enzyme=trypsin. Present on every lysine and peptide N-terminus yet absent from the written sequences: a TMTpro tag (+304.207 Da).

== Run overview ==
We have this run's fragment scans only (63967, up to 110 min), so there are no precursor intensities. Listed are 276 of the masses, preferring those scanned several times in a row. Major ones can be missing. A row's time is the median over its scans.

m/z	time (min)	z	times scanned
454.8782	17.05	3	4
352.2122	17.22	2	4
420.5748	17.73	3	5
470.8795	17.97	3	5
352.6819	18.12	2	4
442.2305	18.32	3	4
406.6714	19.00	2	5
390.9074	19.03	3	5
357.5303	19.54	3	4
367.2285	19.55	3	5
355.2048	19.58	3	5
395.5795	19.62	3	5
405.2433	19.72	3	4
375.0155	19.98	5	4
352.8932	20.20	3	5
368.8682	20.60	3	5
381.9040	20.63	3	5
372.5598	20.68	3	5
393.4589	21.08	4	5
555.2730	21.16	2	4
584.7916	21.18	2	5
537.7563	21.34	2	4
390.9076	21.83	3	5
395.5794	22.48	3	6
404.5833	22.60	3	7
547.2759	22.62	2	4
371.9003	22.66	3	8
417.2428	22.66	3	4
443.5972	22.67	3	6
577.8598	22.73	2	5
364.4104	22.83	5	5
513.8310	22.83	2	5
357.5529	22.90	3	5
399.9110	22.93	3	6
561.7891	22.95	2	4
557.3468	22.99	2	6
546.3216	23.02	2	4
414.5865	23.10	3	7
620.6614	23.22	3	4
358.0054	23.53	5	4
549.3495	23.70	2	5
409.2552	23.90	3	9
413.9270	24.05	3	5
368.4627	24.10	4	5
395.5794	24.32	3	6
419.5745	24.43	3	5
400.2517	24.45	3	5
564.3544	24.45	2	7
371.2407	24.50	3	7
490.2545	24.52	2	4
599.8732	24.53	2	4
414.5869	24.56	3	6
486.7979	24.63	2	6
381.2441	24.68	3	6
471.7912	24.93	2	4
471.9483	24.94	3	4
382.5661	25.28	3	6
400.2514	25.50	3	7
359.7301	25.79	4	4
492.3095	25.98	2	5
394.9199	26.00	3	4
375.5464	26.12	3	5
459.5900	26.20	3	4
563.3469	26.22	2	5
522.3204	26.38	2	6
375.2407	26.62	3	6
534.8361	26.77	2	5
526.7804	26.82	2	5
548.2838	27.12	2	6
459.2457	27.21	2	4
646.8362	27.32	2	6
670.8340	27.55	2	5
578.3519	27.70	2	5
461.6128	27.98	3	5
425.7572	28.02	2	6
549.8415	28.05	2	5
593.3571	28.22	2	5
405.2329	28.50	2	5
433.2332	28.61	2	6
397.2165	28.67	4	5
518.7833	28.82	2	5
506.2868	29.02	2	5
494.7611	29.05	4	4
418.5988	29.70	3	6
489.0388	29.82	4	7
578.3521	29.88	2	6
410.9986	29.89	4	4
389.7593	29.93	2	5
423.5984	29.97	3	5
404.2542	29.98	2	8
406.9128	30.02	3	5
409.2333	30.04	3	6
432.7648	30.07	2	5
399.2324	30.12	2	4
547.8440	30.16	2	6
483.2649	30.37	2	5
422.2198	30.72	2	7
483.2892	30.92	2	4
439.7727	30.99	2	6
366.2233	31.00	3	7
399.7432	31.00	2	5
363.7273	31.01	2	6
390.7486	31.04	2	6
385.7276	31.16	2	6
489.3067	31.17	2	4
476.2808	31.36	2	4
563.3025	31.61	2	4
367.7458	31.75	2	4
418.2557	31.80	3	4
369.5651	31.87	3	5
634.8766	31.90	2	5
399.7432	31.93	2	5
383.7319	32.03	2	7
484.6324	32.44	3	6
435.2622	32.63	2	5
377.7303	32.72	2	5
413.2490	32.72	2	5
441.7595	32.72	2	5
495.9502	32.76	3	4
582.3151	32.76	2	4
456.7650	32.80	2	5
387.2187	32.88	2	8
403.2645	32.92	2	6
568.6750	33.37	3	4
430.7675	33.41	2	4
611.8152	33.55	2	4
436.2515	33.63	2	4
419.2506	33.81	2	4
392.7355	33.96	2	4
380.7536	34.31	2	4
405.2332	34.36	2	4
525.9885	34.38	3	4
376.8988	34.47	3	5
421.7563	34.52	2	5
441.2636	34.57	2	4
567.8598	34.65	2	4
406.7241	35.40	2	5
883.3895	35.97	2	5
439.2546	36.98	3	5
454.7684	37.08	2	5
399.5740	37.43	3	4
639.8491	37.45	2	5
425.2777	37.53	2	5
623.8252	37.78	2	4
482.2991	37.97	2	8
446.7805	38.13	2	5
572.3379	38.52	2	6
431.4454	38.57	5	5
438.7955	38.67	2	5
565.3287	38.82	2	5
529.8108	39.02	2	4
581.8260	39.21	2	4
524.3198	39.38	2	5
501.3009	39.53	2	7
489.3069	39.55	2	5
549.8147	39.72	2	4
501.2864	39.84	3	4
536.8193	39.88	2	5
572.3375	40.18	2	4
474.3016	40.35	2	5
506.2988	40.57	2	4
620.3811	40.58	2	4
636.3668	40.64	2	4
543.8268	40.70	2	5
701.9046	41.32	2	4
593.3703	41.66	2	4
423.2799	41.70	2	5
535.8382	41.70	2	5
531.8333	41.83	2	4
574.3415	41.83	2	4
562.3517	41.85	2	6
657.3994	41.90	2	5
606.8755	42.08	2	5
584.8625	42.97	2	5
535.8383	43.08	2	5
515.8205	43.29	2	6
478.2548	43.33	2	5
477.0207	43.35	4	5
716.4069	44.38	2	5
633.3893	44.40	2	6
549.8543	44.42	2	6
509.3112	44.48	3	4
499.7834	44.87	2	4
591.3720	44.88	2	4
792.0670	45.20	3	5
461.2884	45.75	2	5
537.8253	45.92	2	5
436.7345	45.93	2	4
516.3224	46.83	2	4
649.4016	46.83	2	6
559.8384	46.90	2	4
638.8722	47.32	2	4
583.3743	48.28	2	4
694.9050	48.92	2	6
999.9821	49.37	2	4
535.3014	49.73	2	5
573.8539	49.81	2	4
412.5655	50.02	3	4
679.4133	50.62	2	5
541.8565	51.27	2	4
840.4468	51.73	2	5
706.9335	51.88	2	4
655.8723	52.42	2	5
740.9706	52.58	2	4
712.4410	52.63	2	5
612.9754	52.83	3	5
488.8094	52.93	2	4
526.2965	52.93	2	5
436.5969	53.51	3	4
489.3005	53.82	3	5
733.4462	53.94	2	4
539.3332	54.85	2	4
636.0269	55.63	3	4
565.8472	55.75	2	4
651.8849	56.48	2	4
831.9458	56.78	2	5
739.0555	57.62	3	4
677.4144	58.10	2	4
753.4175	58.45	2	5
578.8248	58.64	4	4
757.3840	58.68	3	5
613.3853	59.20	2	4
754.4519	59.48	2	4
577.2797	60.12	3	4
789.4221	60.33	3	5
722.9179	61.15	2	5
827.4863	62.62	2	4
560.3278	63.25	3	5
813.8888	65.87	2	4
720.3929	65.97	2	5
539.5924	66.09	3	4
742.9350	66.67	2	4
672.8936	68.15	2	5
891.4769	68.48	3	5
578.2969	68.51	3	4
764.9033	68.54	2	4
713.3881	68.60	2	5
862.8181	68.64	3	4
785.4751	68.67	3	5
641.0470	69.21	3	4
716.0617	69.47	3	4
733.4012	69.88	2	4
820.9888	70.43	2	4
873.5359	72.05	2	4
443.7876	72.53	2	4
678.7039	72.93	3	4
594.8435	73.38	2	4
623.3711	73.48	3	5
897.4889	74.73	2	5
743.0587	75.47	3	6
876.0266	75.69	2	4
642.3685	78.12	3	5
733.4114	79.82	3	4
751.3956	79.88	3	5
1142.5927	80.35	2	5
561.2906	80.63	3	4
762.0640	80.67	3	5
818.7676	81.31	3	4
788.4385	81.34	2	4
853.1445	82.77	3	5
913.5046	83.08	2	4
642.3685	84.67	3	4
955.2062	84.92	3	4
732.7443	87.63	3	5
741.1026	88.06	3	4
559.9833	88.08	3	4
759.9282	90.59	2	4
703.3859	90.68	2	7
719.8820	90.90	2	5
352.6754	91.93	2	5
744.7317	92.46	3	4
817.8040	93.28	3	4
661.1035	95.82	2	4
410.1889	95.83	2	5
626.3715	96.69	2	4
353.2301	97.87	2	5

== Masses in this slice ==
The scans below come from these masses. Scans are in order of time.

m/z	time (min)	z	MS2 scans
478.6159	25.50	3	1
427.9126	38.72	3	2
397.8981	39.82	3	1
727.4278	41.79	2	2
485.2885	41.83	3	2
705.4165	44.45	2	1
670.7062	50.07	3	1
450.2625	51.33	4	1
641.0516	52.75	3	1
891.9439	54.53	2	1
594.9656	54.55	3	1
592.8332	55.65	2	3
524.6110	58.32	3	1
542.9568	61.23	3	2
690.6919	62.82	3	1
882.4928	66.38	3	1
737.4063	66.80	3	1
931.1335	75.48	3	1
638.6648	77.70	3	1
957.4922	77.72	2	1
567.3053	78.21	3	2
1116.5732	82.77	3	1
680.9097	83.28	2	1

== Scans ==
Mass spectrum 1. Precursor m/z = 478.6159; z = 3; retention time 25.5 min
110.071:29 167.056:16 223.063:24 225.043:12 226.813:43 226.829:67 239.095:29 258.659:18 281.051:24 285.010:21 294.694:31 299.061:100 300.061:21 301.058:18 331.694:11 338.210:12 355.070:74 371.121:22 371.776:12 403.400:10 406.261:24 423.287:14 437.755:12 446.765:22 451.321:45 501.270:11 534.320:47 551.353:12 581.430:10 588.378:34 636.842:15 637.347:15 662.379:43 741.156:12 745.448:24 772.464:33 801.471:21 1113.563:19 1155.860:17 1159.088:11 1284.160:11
Marked peaks:
mz,ion
451.32,y1 +K
588.38,y2 +H
294.69,y2++
338.21,y3++ +S
772.46,y4 +P
406.26,b1 +T
534.32,b2 +Q
662.38,b3 +Q
110.07,H immonium
Ranking:
- TQQPSHK [almost certain, 99%]

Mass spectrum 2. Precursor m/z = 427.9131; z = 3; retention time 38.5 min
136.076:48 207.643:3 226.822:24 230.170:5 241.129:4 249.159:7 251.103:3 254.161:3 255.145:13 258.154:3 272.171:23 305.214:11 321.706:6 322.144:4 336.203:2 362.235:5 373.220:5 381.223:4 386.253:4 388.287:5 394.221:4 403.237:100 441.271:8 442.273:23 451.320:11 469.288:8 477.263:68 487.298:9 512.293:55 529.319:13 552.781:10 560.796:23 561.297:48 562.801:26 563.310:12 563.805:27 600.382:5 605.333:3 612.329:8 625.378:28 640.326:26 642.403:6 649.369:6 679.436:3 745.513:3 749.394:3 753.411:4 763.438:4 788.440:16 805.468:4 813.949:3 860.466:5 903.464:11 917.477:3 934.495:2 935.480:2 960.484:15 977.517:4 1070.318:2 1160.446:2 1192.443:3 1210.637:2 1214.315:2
Marked peaks:
mz,ion
272.17,y2 +PR
529.32,y4 +TR
642.40,y5 +L
321.71,y5++
805.47,y6 +Y
403.24,y6++
362.24,b1 +G
477.26,b2 +D
640.33,b3 +Y
753.41,b4 +L
254.16,y2-H2O
255.15,y2-NH3
512.29,y4-NH3
625.38,y5-NH3
788.44,y6-NH3
903.46,y7-NH3
612.33,a3
258.15,int(TR)
136.08,Y immonium
305.21,intact tag
Ranking:
- GDYLTRPR [almost certain, 99%]

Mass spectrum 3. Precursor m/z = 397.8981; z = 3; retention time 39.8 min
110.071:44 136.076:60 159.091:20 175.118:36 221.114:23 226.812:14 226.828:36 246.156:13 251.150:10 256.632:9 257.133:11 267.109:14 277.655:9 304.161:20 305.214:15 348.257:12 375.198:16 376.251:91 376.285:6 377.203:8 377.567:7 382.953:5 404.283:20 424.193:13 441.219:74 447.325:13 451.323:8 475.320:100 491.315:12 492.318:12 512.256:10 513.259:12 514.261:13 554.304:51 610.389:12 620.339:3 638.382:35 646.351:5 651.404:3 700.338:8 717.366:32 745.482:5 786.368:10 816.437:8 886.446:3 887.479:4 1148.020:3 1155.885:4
Marked peaks:
mz,ion
175.12,y1 +R
304.16,y2 +Q(+0.98)
441.22,y3 +H
221.11,y3++
554.30,y4 +L
277.66,y4++
717.37,y5 +Y
816.44,y6 +V
376.25,b1 +A
475.32,b2 +V
638.38,b3 +Y
424.19,y3-NH3
700.34,y5-NH3
348.26,a1
447.33,a2
610.39,a3
251.15,int(LH)
267.11,int(HQ(+0.98))
110.07,H immonium
136.08,Y immonium
305.21,intact tag
Ranking:
- AVYLHQ(+0.98)R [almost certain, 99%]

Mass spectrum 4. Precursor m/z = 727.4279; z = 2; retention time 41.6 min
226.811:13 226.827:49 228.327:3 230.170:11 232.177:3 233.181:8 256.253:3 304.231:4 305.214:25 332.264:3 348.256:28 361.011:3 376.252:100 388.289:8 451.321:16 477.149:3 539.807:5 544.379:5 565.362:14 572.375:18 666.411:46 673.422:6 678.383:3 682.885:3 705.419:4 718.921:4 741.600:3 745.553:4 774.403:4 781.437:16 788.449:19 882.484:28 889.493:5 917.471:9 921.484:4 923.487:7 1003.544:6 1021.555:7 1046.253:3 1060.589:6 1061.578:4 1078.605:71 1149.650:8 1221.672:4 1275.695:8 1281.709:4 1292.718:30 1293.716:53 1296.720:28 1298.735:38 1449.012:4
Marked peaks:
mz,ion
451.32,y1 +K
565.36,y2 +N
666.41,y3 +T
781.44,y4 +D
882.48,y5 +T
1078.61,y7 +PV
539.81,y7++
376.25,b1 +A
572.38,b3 +PV
673.42,b4 +T
788.45,b5 +D
889.49,b6 +T
1003.54,b7 +N
1060.59,y7-H2O
1061.58,y7-NH3
348.26,a1
544.38,a3
718.92,prec-NH3++
305.21,intact tag
Ranking:
- APVTDTNK [almost certain, 99%]

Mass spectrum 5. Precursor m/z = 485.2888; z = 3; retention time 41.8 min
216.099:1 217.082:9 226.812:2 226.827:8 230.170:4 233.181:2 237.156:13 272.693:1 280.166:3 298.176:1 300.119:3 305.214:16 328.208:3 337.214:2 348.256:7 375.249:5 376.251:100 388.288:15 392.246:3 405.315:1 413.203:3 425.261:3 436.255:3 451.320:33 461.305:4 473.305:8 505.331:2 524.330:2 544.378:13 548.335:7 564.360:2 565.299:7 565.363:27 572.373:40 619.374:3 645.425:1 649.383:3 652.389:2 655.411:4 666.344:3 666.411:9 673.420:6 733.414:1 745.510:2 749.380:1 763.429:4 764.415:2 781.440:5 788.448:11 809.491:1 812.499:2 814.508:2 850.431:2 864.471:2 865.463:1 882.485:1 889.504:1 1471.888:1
The same neutral mass as scan 4, in a different charge state and at about the same time. Shared peaks include that scan's b4, b5, b6, y1, y2, y3, y4 and y5.
Marked peaks:
mz,ion
451.32,y1 +K
565.36,y2 +N
666.41,y3 +T
781.44,y4 +D
882.49,y5 +T
376.25,b1 +A
473.31,b2 +P
572.37,b3 +V
673.42,b4 +T
788.45,b5 +D
889.50,b6 +T
548.34,y2-NH3
649.38,y3-NH3
763.43,y4-H2O
764.42,y4-NH3
864.47,y5-H2O
865.46,y5-NH3
655.41,b4-H2O
348.26,a1
544.38,a3
645.43,a4
216.10,int(TN)
217.08,int(TD)
280.17,int(PVT-H2O)
298.18,int(PVT)
413.20,int(PVTD)
305.21,intact tag
Ranking:
- APVTDTNK [almost certain, 99%]

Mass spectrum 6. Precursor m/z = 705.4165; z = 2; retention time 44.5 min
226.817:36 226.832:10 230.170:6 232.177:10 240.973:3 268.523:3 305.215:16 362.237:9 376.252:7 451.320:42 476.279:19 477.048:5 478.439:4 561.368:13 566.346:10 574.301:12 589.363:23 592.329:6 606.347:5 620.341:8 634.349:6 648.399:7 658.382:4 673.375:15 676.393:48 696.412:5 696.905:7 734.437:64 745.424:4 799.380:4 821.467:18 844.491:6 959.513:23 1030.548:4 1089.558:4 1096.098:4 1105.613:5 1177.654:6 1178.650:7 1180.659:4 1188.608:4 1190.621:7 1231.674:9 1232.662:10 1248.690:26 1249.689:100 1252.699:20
Marked peaks:
mz,ion
451.32,y1 +K
566.35,y2 +D
734.44,y4 +PA
821.47,y5 +S
362.24,b1 +G
476.28,b2 +N
589.36,b3 +L
676.39,b4 +S
844.49,b6 +PA
959.51,b7 +D
658.38,b4-H2O
561.37,a3
648.40,a4
696.41,prec-H2O++
696.91,prec-NH3++
305.22,intact tag
Ranking:
- GNLSPADK [almost certain, 99%]

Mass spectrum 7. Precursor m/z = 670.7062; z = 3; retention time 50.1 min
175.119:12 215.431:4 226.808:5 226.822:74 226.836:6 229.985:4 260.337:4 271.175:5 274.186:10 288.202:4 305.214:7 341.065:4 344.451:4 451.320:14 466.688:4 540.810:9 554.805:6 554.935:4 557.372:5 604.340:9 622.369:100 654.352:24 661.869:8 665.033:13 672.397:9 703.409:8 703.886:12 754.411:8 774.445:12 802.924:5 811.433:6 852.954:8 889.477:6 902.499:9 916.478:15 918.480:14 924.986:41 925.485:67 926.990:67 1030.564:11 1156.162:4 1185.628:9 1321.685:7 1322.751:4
Marked peaks:
mz,ion
175.12,y1 +R
288.20,y2 +I
604.34,y5 +TNT
703.41,y6 +V
774.45,y7 +A
902.50,y8 +Q
1030.56,y9 +Q
1321.69,y11 +YQ
554.81,b6++
654.35,b8++ +QA
703.89,b9++ +V
754.41,b10++ +T
811.43,b11++ +N
271.18,y2-NH3
557.37,b2-NH3
672.40,b3-NH3
802.92,b11-NH3++
852.95,b12-H2O++
665.03,prec-NH3+++
305.21,intact tag
Ranking:
- LRDYQQQAVTNTIR [almost certain, 99%]

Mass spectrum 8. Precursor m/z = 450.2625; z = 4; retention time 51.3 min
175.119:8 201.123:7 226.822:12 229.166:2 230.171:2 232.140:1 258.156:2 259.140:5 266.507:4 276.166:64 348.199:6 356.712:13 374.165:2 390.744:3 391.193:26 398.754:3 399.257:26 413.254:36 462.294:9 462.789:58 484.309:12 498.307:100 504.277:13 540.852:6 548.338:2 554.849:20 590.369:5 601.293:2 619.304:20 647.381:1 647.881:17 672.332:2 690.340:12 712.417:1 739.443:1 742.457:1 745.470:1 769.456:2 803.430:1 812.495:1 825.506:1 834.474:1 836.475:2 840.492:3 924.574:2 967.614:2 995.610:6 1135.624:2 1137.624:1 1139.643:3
Marked peaks:
mz,ion
175.12,y1 +R
276.17,y2 +T
391.19,y3 +D
504.28,y4 +I
619.30,y5 +D
690.34,y6 +A
803.43,y7 +I
712.42,b3 +RHN
356.71,b3++
825.51,b4 +I
413.25,b4++
924.57,b5 +V
462.79,b5++
995.61,b6 +A
498.31,b6++
554.85,b7++ +I
590.37,b8++ +A
647.88,b9++ +D
258.16,y2-H2O
259.14,y2-NH3
374.17,y3-NH3
601.29,y5-H2O
672.33,y6-H2O
348.20,b3-NH3++
967.61,a6
Ranking:
- RHNIVAIADIDTR [almost certain, 99%]

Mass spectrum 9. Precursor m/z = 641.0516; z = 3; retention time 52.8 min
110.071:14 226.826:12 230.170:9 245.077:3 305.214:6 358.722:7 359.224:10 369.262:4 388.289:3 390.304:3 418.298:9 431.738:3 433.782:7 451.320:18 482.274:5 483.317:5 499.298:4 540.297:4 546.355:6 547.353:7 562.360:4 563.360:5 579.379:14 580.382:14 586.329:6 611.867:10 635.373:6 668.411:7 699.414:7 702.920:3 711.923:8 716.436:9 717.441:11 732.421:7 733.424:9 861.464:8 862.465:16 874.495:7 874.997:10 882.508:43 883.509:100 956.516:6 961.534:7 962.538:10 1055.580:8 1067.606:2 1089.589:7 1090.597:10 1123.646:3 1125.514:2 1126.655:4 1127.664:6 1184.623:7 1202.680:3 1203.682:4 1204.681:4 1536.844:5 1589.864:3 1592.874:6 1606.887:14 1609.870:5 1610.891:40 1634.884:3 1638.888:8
Marked peaks:
mz,ion
499.30,y4
586.33,y5 +S
699.41,y6 +I
956.52,y8 +QE
1055.58,y9 +V
1184.62,y10 +E
369.26,b1++ +K
433.78,b2++ +E
483.32,b3++ +V
611.87,b5++ +QE
668.41,b6++ +I
711.92,b7++ +S
482.27,y4-NH3
702.92,b7-H2O++
635.37,prec-NH3+++
305.21,intact tag
Ranking:
- KEVQEISPNLR [almost certain, 99%]

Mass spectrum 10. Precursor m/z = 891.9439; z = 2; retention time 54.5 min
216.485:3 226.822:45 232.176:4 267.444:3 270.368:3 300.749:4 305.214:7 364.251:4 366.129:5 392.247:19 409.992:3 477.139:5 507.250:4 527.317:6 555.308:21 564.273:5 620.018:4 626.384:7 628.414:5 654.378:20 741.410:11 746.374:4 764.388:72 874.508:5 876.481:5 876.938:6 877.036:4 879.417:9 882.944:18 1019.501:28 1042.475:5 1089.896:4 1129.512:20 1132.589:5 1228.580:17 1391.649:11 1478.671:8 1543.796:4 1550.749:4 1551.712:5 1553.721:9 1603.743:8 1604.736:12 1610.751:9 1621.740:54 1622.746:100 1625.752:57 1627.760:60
Marked peaks:
mz,ion
507.25,y5
564.27,y6 +G
764.39,y8 +LS
879.42,y9 +D
1042.48,y10 +Y
1129.51,y11 +S
1228.58,y12 +V
1391.65,y13 +Y
392.25,b1 +S
555.31,b2 +Y
654.38,b3 +V
741.41,b4 +S
1019.50,b6 +YD
1132.59,b7 +L
746.37,y8-H2O
364.25,a1
527.32,a2
626.38,a3
882.94,prec-H2O++
366.13,int(SYD)
305.21,intact tag
Ranking:
- SYVSYDLSGSTGSR [almost certain, 99%]

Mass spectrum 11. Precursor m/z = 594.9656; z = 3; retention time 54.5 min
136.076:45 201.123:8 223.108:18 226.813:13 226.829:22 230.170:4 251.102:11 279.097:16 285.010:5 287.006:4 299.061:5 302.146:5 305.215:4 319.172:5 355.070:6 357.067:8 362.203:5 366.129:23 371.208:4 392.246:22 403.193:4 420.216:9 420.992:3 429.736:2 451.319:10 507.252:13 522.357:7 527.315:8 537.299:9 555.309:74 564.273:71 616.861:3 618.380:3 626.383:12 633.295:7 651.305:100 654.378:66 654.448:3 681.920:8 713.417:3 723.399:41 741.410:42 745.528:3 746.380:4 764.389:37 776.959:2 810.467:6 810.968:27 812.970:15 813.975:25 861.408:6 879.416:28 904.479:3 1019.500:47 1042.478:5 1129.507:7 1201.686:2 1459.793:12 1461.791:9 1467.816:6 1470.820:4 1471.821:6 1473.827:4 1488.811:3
The same neutral mass as scan 10, in a different charge state and at about the same time. Recurring here: scan 10's b4, b6, y5, y6, y8, y9, y10 and y11.
Marked peaks:
mz,ion
319.17,y3 +GSR
420.22,y4 +T
507.25,y5 +S
564.27,y6 +G
651.31,y7 +S
764.39,y8 +L
879.42,y9 +D
1042.48,y10 +Y
1129.51,y11 +S
392.25,b1 +S
555.31,b2 +Y
654.38,b3 +V
741.41,b4 +S
904.48,b5 +Y
1019.50,b6 +D
302.15,y3-NH3
403.19,y4-NH3
633.30,y7-H2O
746.38,y8-H2O
861.41,y9-H2O
537.30,b2-H2O
723.40,b4-H2O
527.32,a2
626.38,a3
713.42,a4
201.12,int(LS)
223.11,int(SY-CO)
251.10,int(SY)
279.10,int(YD)
366.13,int(SYD)
136.08,Y immonium
305.22,intact tag
Ranking:
- SYVSYDLSGSTGSR [almost certain, 99%]

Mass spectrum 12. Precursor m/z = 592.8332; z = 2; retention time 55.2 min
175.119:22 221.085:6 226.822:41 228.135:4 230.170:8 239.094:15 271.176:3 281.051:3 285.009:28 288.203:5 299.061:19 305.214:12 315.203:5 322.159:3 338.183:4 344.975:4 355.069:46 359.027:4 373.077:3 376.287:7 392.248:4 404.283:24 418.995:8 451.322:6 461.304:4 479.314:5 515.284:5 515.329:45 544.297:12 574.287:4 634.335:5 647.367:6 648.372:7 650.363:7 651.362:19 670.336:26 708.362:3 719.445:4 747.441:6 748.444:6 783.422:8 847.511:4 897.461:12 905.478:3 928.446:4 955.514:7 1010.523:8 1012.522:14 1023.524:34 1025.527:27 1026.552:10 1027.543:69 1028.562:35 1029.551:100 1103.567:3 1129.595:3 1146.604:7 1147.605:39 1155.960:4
Marked peaks:
mz,ion
175.12,y1 +R
288.20,y2 +L
515.33,y4 +LN
392.25,b1 +S
670.34,b3 +YD
783.42,b4 +L
897.46,b5 +N
271.18,y2-NH3
305.21,intact tag
Ranking:
- SYDLNLR [highly likely, 90%]

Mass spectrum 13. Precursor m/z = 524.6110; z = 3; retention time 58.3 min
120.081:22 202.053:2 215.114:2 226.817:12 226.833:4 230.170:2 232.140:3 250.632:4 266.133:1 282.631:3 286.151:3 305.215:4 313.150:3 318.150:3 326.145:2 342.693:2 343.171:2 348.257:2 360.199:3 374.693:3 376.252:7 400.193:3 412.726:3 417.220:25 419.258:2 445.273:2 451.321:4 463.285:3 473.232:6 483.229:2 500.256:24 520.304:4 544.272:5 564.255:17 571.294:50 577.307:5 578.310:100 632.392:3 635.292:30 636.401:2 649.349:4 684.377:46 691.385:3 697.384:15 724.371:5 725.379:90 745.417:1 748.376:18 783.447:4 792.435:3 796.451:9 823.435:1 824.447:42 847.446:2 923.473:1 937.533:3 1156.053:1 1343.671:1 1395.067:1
Marked peaks:
mz,ion
232.14,y2 +GR
360.20,y3 +Q
417.22,y4 +G
564.26,y5 +M(+15.99)
282.63,y5++
635.29,y6 +A
318.15,y6++
748.38,y7 +L
374.69,y7++
847.45,y8 +V
376.25,b1 +A
463.29,b2 +S
578.31,b3 +D
725.38,b4 +F
824.45,b5 +V
937.53,b6 +L
215.11,y2-NH3
343.17,y3-NH3
400.19,y4-NH3
500.26,y5-CH4SO
250.63,y5-CH4SO++
571.29,y6-CH4SO
286.15,y6-CH4SO++
684.38,y7-CH4SO
342.69,y7-CH4SO++
783.45,y8-CH4SO
445.27,b2-H2O
348.26,a1
697.38,a4
796.45,a5
120.08,F immonium
305.22,intact tag
Ranking:
- ASDFVLAM(+15.99)GQGR [almost certain, 99%]

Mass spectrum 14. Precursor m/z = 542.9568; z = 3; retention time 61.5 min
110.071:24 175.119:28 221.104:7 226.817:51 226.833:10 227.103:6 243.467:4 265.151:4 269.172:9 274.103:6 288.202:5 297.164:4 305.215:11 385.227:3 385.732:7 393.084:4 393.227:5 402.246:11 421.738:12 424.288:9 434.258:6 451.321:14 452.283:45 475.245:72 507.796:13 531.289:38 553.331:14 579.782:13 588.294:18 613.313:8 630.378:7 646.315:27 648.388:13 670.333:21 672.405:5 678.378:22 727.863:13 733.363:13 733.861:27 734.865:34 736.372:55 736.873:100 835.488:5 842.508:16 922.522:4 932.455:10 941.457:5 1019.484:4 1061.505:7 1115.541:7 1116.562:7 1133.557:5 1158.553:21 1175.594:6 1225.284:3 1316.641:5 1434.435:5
Marked peaks:
mz,ion
175.12,y1 +R
288.20,y2 +I
402.25,y3 +N
531.29,y4 +E
646.32,y5 +D
475.25,y7++ +FR
588.29,y9++ +PE
452.28,b1 +F
678.38,b3 +PE
613.31,b7++
670.33,b8++ +N
932.46,y7-NH3
1061.51,y8-NH3
1158.55,y9-NH3
579.78,y9-NH3++
424.29,a1
305.22,intact tag
Ranking:
- FPEFRDENIR [almost certain, 99%]

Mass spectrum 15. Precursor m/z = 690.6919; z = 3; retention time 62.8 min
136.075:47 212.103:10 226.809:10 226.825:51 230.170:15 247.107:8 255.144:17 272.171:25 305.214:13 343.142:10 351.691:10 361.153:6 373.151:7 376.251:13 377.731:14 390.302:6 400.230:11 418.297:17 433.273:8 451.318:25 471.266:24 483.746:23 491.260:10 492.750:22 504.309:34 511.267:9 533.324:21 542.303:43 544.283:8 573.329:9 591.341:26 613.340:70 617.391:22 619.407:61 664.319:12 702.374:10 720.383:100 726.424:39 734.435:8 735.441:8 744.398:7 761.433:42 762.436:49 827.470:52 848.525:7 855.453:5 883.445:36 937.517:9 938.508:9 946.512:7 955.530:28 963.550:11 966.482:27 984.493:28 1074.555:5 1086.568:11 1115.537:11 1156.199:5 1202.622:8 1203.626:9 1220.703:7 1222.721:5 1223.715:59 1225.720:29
Marked peaks:
mz,ion
272.17,y2 +PR
400.23,y3 +Q
471.27,y4 +A
542.30,y5 +A
613.34,y6 +A
726.42,y7 +L
827.47,y8 +T
955.53,y9 +Q
1086.57,y10 +M
376.25,b1 +A
433.27,b2 +G
504.31,b3 +A
591.34,b4 +S
720.38,b5 +E
883.45,b6 +Y
984.49,b7 +T
1115.54,b8 +M
255.14,y2-NH3
937.52,y9-H2O
938.51,y9-NH3
573.33,b4-H2O
702.37,b5-H2O
966.48,b7-H2O
855.45,a6
343.14,int(TMQ-H2O)
361.15,int(TMQ)
136.08,Y immonium
305.21,intact tag
Ranking:
- AGASEYTMQTLAAAQPR [almost certain, 99%]

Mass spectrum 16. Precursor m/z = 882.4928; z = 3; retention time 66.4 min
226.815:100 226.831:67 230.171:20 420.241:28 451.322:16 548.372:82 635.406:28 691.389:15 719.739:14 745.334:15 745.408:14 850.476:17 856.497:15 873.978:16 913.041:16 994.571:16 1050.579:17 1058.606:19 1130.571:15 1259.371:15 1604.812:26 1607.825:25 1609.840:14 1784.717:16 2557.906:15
Marked peaks: -
Ranking: no confident match

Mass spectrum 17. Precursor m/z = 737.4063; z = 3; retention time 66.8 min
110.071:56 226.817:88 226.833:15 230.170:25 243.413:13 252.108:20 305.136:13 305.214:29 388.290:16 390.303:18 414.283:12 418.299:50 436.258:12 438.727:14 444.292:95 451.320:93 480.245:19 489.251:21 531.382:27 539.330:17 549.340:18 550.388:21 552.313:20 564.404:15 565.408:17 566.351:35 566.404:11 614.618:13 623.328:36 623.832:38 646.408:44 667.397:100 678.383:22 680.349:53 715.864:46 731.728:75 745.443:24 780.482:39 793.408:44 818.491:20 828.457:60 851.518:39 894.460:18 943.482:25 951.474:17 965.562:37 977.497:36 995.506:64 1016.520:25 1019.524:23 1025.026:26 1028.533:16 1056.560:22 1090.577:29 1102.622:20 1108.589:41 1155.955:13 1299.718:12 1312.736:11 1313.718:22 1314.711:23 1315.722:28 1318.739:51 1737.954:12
Marked peaks:
mz,ion
451.32,y1 +K
566.35,y2 +D
667.40,y3 +T
780.48,y4 +I
851.52,y5 +A
965.56,y6 +N
1102.62,y7 +H
436.26,b1 +M
549.34,b2 +L
678.38,b3 +E
793.41,b4 +D
894.46,b5 +T
995.51,b6 +T
1108.59,b7 +I
623.33,b8++ +H
680.35,b9++ +N
715.86,b10++ +A
1299.72,y9-NH3
977.50,b6-H2O
1090.58,b7-H2O
731.73,prec-NH3+++
252.11,int(HN)
110.07,H immonium
305.21,intact tag
623.83,b8++ M+1
Ranking:
- MLEDTTIHNAITDK [almost certain, 99%]

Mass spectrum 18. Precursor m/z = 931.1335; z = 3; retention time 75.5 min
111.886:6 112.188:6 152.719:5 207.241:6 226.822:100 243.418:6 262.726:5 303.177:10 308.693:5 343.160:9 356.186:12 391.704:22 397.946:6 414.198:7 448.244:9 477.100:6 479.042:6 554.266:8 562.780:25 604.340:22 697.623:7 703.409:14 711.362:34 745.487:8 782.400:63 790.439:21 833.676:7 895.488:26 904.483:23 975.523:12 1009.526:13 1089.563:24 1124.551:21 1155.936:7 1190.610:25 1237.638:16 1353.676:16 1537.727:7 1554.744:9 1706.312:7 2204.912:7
Marked peaks:
mz,ion
303.18,y3 +GAR
604.34,y6 +TSL
703.41,y7 +V
790.44,y8 +S
904.48,y9 +N
975.52,y10 +A
1089.56,y11 +N
1190.61,y12 +T
1353.68,y13 +Y
1554.74,y15 +NS
711.36,b3 +YNE
782.40,b4 +A
895.49,b5 +L
1009.53,b6 +N
1124.55,b7 +D
1237.64,b8 +L
1537.73,y15-NH3
343.16,int(LND)
414.20,int(ALND)
Ranking:
- YNEALNDLNSYTNANSVTSLGAR [almost certain, 99%]

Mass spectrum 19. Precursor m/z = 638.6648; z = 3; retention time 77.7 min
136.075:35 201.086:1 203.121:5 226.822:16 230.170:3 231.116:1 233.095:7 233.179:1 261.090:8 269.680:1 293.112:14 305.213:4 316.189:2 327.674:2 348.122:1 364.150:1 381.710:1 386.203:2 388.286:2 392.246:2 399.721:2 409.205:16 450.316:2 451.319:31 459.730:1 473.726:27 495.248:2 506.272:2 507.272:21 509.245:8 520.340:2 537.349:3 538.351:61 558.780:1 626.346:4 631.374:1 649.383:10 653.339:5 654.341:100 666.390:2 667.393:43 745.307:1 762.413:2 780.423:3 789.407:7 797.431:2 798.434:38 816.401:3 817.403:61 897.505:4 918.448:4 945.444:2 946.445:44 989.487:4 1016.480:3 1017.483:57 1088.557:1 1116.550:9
Marked peaks:
mz,ion
451.32,y1 +K
538.35,y2 +S
269.68,y2++
667.39,y3 +E
798.43,y4 +M
399.72,y4++
897.51,y5 +V
392.25,b1 +S
507.27,b2 +D
654.34,b3 +F
817.40,b4 +Y
946.45,b5 +E
1017.48,b6 +A
1116.55,b7 +V
520.34,y2-H2O
649.38,y3-H2O
780.42,y4-H2O
626.35,a3
789.41,a4
918.45,a5
989.49,a6
1088.56,a7
201.09,int(EA)
203.12,int(VM-CO)
231.12,int(VM)
233.10,int(ME-CO)
261.09,int(ME)
293.11,int(YE)
348.12,int(MES)
364.15,int(YEA)
136.08,Y immonium
305.21,intact tag
Ranking:
- SDFYEAVMESK [almost certain, 99%]

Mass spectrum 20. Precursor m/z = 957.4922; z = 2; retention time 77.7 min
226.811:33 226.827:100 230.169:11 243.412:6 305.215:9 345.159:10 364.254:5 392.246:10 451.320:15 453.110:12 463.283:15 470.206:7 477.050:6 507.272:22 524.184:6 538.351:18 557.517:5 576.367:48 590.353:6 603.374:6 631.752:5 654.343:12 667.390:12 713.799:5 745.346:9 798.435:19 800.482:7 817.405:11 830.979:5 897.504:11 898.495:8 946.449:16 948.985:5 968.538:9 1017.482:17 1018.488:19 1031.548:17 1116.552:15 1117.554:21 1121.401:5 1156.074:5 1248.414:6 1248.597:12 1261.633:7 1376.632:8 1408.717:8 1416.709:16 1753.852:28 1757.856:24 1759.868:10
Same neutral mass as scan 19, in a different charge state and at about the same time. The peaks in common include scan 19's b5, b6, b7, y1, y2, y3, y4 and y5.
Marked peaks:
mz,ion
451.32,y1 +K
538.35,y2 +S
667.39,y3 +E
798.44,y4 +M
897.50,y5 +V
968.54,y6 +A
392.25,b1 +S
507.27,b2 +D
654.34,b3 +F
817.41,b4 +Y
946.45,b5 +E
1017.48,b6 +A
1116.55,b7 +V
1376.63,b9 +ME
364.25,a1
948.99,prec-NH3++
305.22,intact tag
1018.49,b6 M+1
Ranking:
- SDFYEAVMESK [almost certain, 99%]

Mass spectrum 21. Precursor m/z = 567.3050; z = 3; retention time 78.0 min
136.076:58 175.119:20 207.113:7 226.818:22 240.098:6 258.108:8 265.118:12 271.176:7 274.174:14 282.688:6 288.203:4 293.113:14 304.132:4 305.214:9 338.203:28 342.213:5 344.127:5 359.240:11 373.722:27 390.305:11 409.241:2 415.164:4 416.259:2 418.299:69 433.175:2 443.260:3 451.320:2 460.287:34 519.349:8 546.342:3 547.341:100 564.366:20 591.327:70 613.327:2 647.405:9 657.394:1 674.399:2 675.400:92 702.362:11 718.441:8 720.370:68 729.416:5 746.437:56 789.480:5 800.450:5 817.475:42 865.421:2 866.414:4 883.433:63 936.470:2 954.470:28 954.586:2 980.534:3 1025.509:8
Marked peaks:
mz,ion
175.12,y1 +R
288.20,y2 +L
359.24,y3 +A
460.29,y4 +T
591.33,y5 +M
720.37,y6 +E
883.43,y7 +Y
954.47,y8 +A
1025.51,y9 +A
418.30,b1 +L
547.34,b2 +E
675.40,b3 +Q
746.44,b4 +A
817.48,b5 +A
980.53,b6 +Y
271.18,y2-NH3
342.21,y3-NH3
443.26,y4-NH3
702.36,y6-H2O
865.42,y7-H2O
866.41,y7-NH3
657.39,b3-H2O
729.42,b4-NH3
800.45,b5-NH3
390.31,a1
519.35,a2
647.41,a3
718.44,a4
789.48,a5
240.10,int(EQ-H2O)
258.11,int(EQ)
265.12,int(YE-CO)
293.11,int(YE)
304.13,int(MTA)
433.18,int(EMTA)
136.08,Y immonium
305.21,intact tag
Ranking:
- LEQAAYEMTALR [almost certain, 99%]

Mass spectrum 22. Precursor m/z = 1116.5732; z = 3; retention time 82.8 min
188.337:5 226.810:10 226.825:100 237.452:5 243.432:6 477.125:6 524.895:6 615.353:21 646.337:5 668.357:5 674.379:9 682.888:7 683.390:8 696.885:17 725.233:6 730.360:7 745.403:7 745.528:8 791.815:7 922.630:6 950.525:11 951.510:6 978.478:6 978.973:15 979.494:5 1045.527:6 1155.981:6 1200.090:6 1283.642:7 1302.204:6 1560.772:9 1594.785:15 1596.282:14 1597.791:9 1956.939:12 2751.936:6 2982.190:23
Marked peaks:
mz,ion
674.38,y6
950.53,y8 +LY
1283.64,y11 +MSD
978.48,y17++
668.36,b3 +TFD
615.35,b5++ +KE
696.89,b6++ +Y
745.40,b7++ +P
951.51,b11++
Ranking:
- TFDKEYPPSDLYMSDLYGTEIVR [highly likely, 90%]

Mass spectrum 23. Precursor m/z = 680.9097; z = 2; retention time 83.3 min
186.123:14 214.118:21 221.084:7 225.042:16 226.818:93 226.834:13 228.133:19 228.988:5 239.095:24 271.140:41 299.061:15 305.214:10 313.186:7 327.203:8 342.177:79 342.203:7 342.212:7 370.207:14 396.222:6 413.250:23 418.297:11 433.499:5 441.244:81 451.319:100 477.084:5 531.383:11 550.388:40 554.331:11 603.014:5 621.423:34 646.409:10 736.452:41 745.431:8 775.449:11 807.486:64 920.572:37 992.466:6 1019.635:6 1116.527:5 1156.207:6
Marked peaks: -
Ranking: unidentified

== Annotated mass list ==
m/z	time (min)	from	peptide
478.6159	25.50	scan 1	TQQPSHK
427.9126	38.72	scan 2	GDYLTRPR
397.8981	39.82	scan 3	AVYLHQ(+0.98)R
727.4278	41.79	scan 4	APVTDTNK
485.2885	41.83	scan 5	APVTDTNK
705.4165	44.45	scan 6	GNLSPADK
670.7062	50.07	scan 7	LRDYQQQAVTNTIR
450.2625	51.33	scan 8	RHNIVAIADIDTR
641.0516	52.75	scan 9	KEVQEISPNLR
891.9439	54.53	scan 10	SYVSYDLSGSTGSR
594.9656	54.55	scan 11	SYVSYDLSGSTGSR
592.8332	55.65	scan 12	SYDLNLR
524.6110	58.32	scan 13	ASDFVLAM(+15.99)GQGR
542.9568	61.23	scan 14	FPEFRDENIR
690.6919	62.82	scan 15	AGASEYTMQTLAAAQPR
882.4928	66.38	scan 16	unlabelled
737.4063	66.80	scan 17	MLEDTTIHNAITDK
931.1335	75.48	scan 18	YNEALNDLNSYTNANSVTSLGAR
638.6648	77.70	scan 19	SDFYEAVMESK
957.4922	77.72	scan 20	SDFYEAVMESK
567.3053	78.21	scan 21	LEQAAYEMTALR
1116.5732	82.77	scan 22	TFDKEYPPSDLYMSDLYGTEIVR
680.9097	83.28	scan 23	unlabelled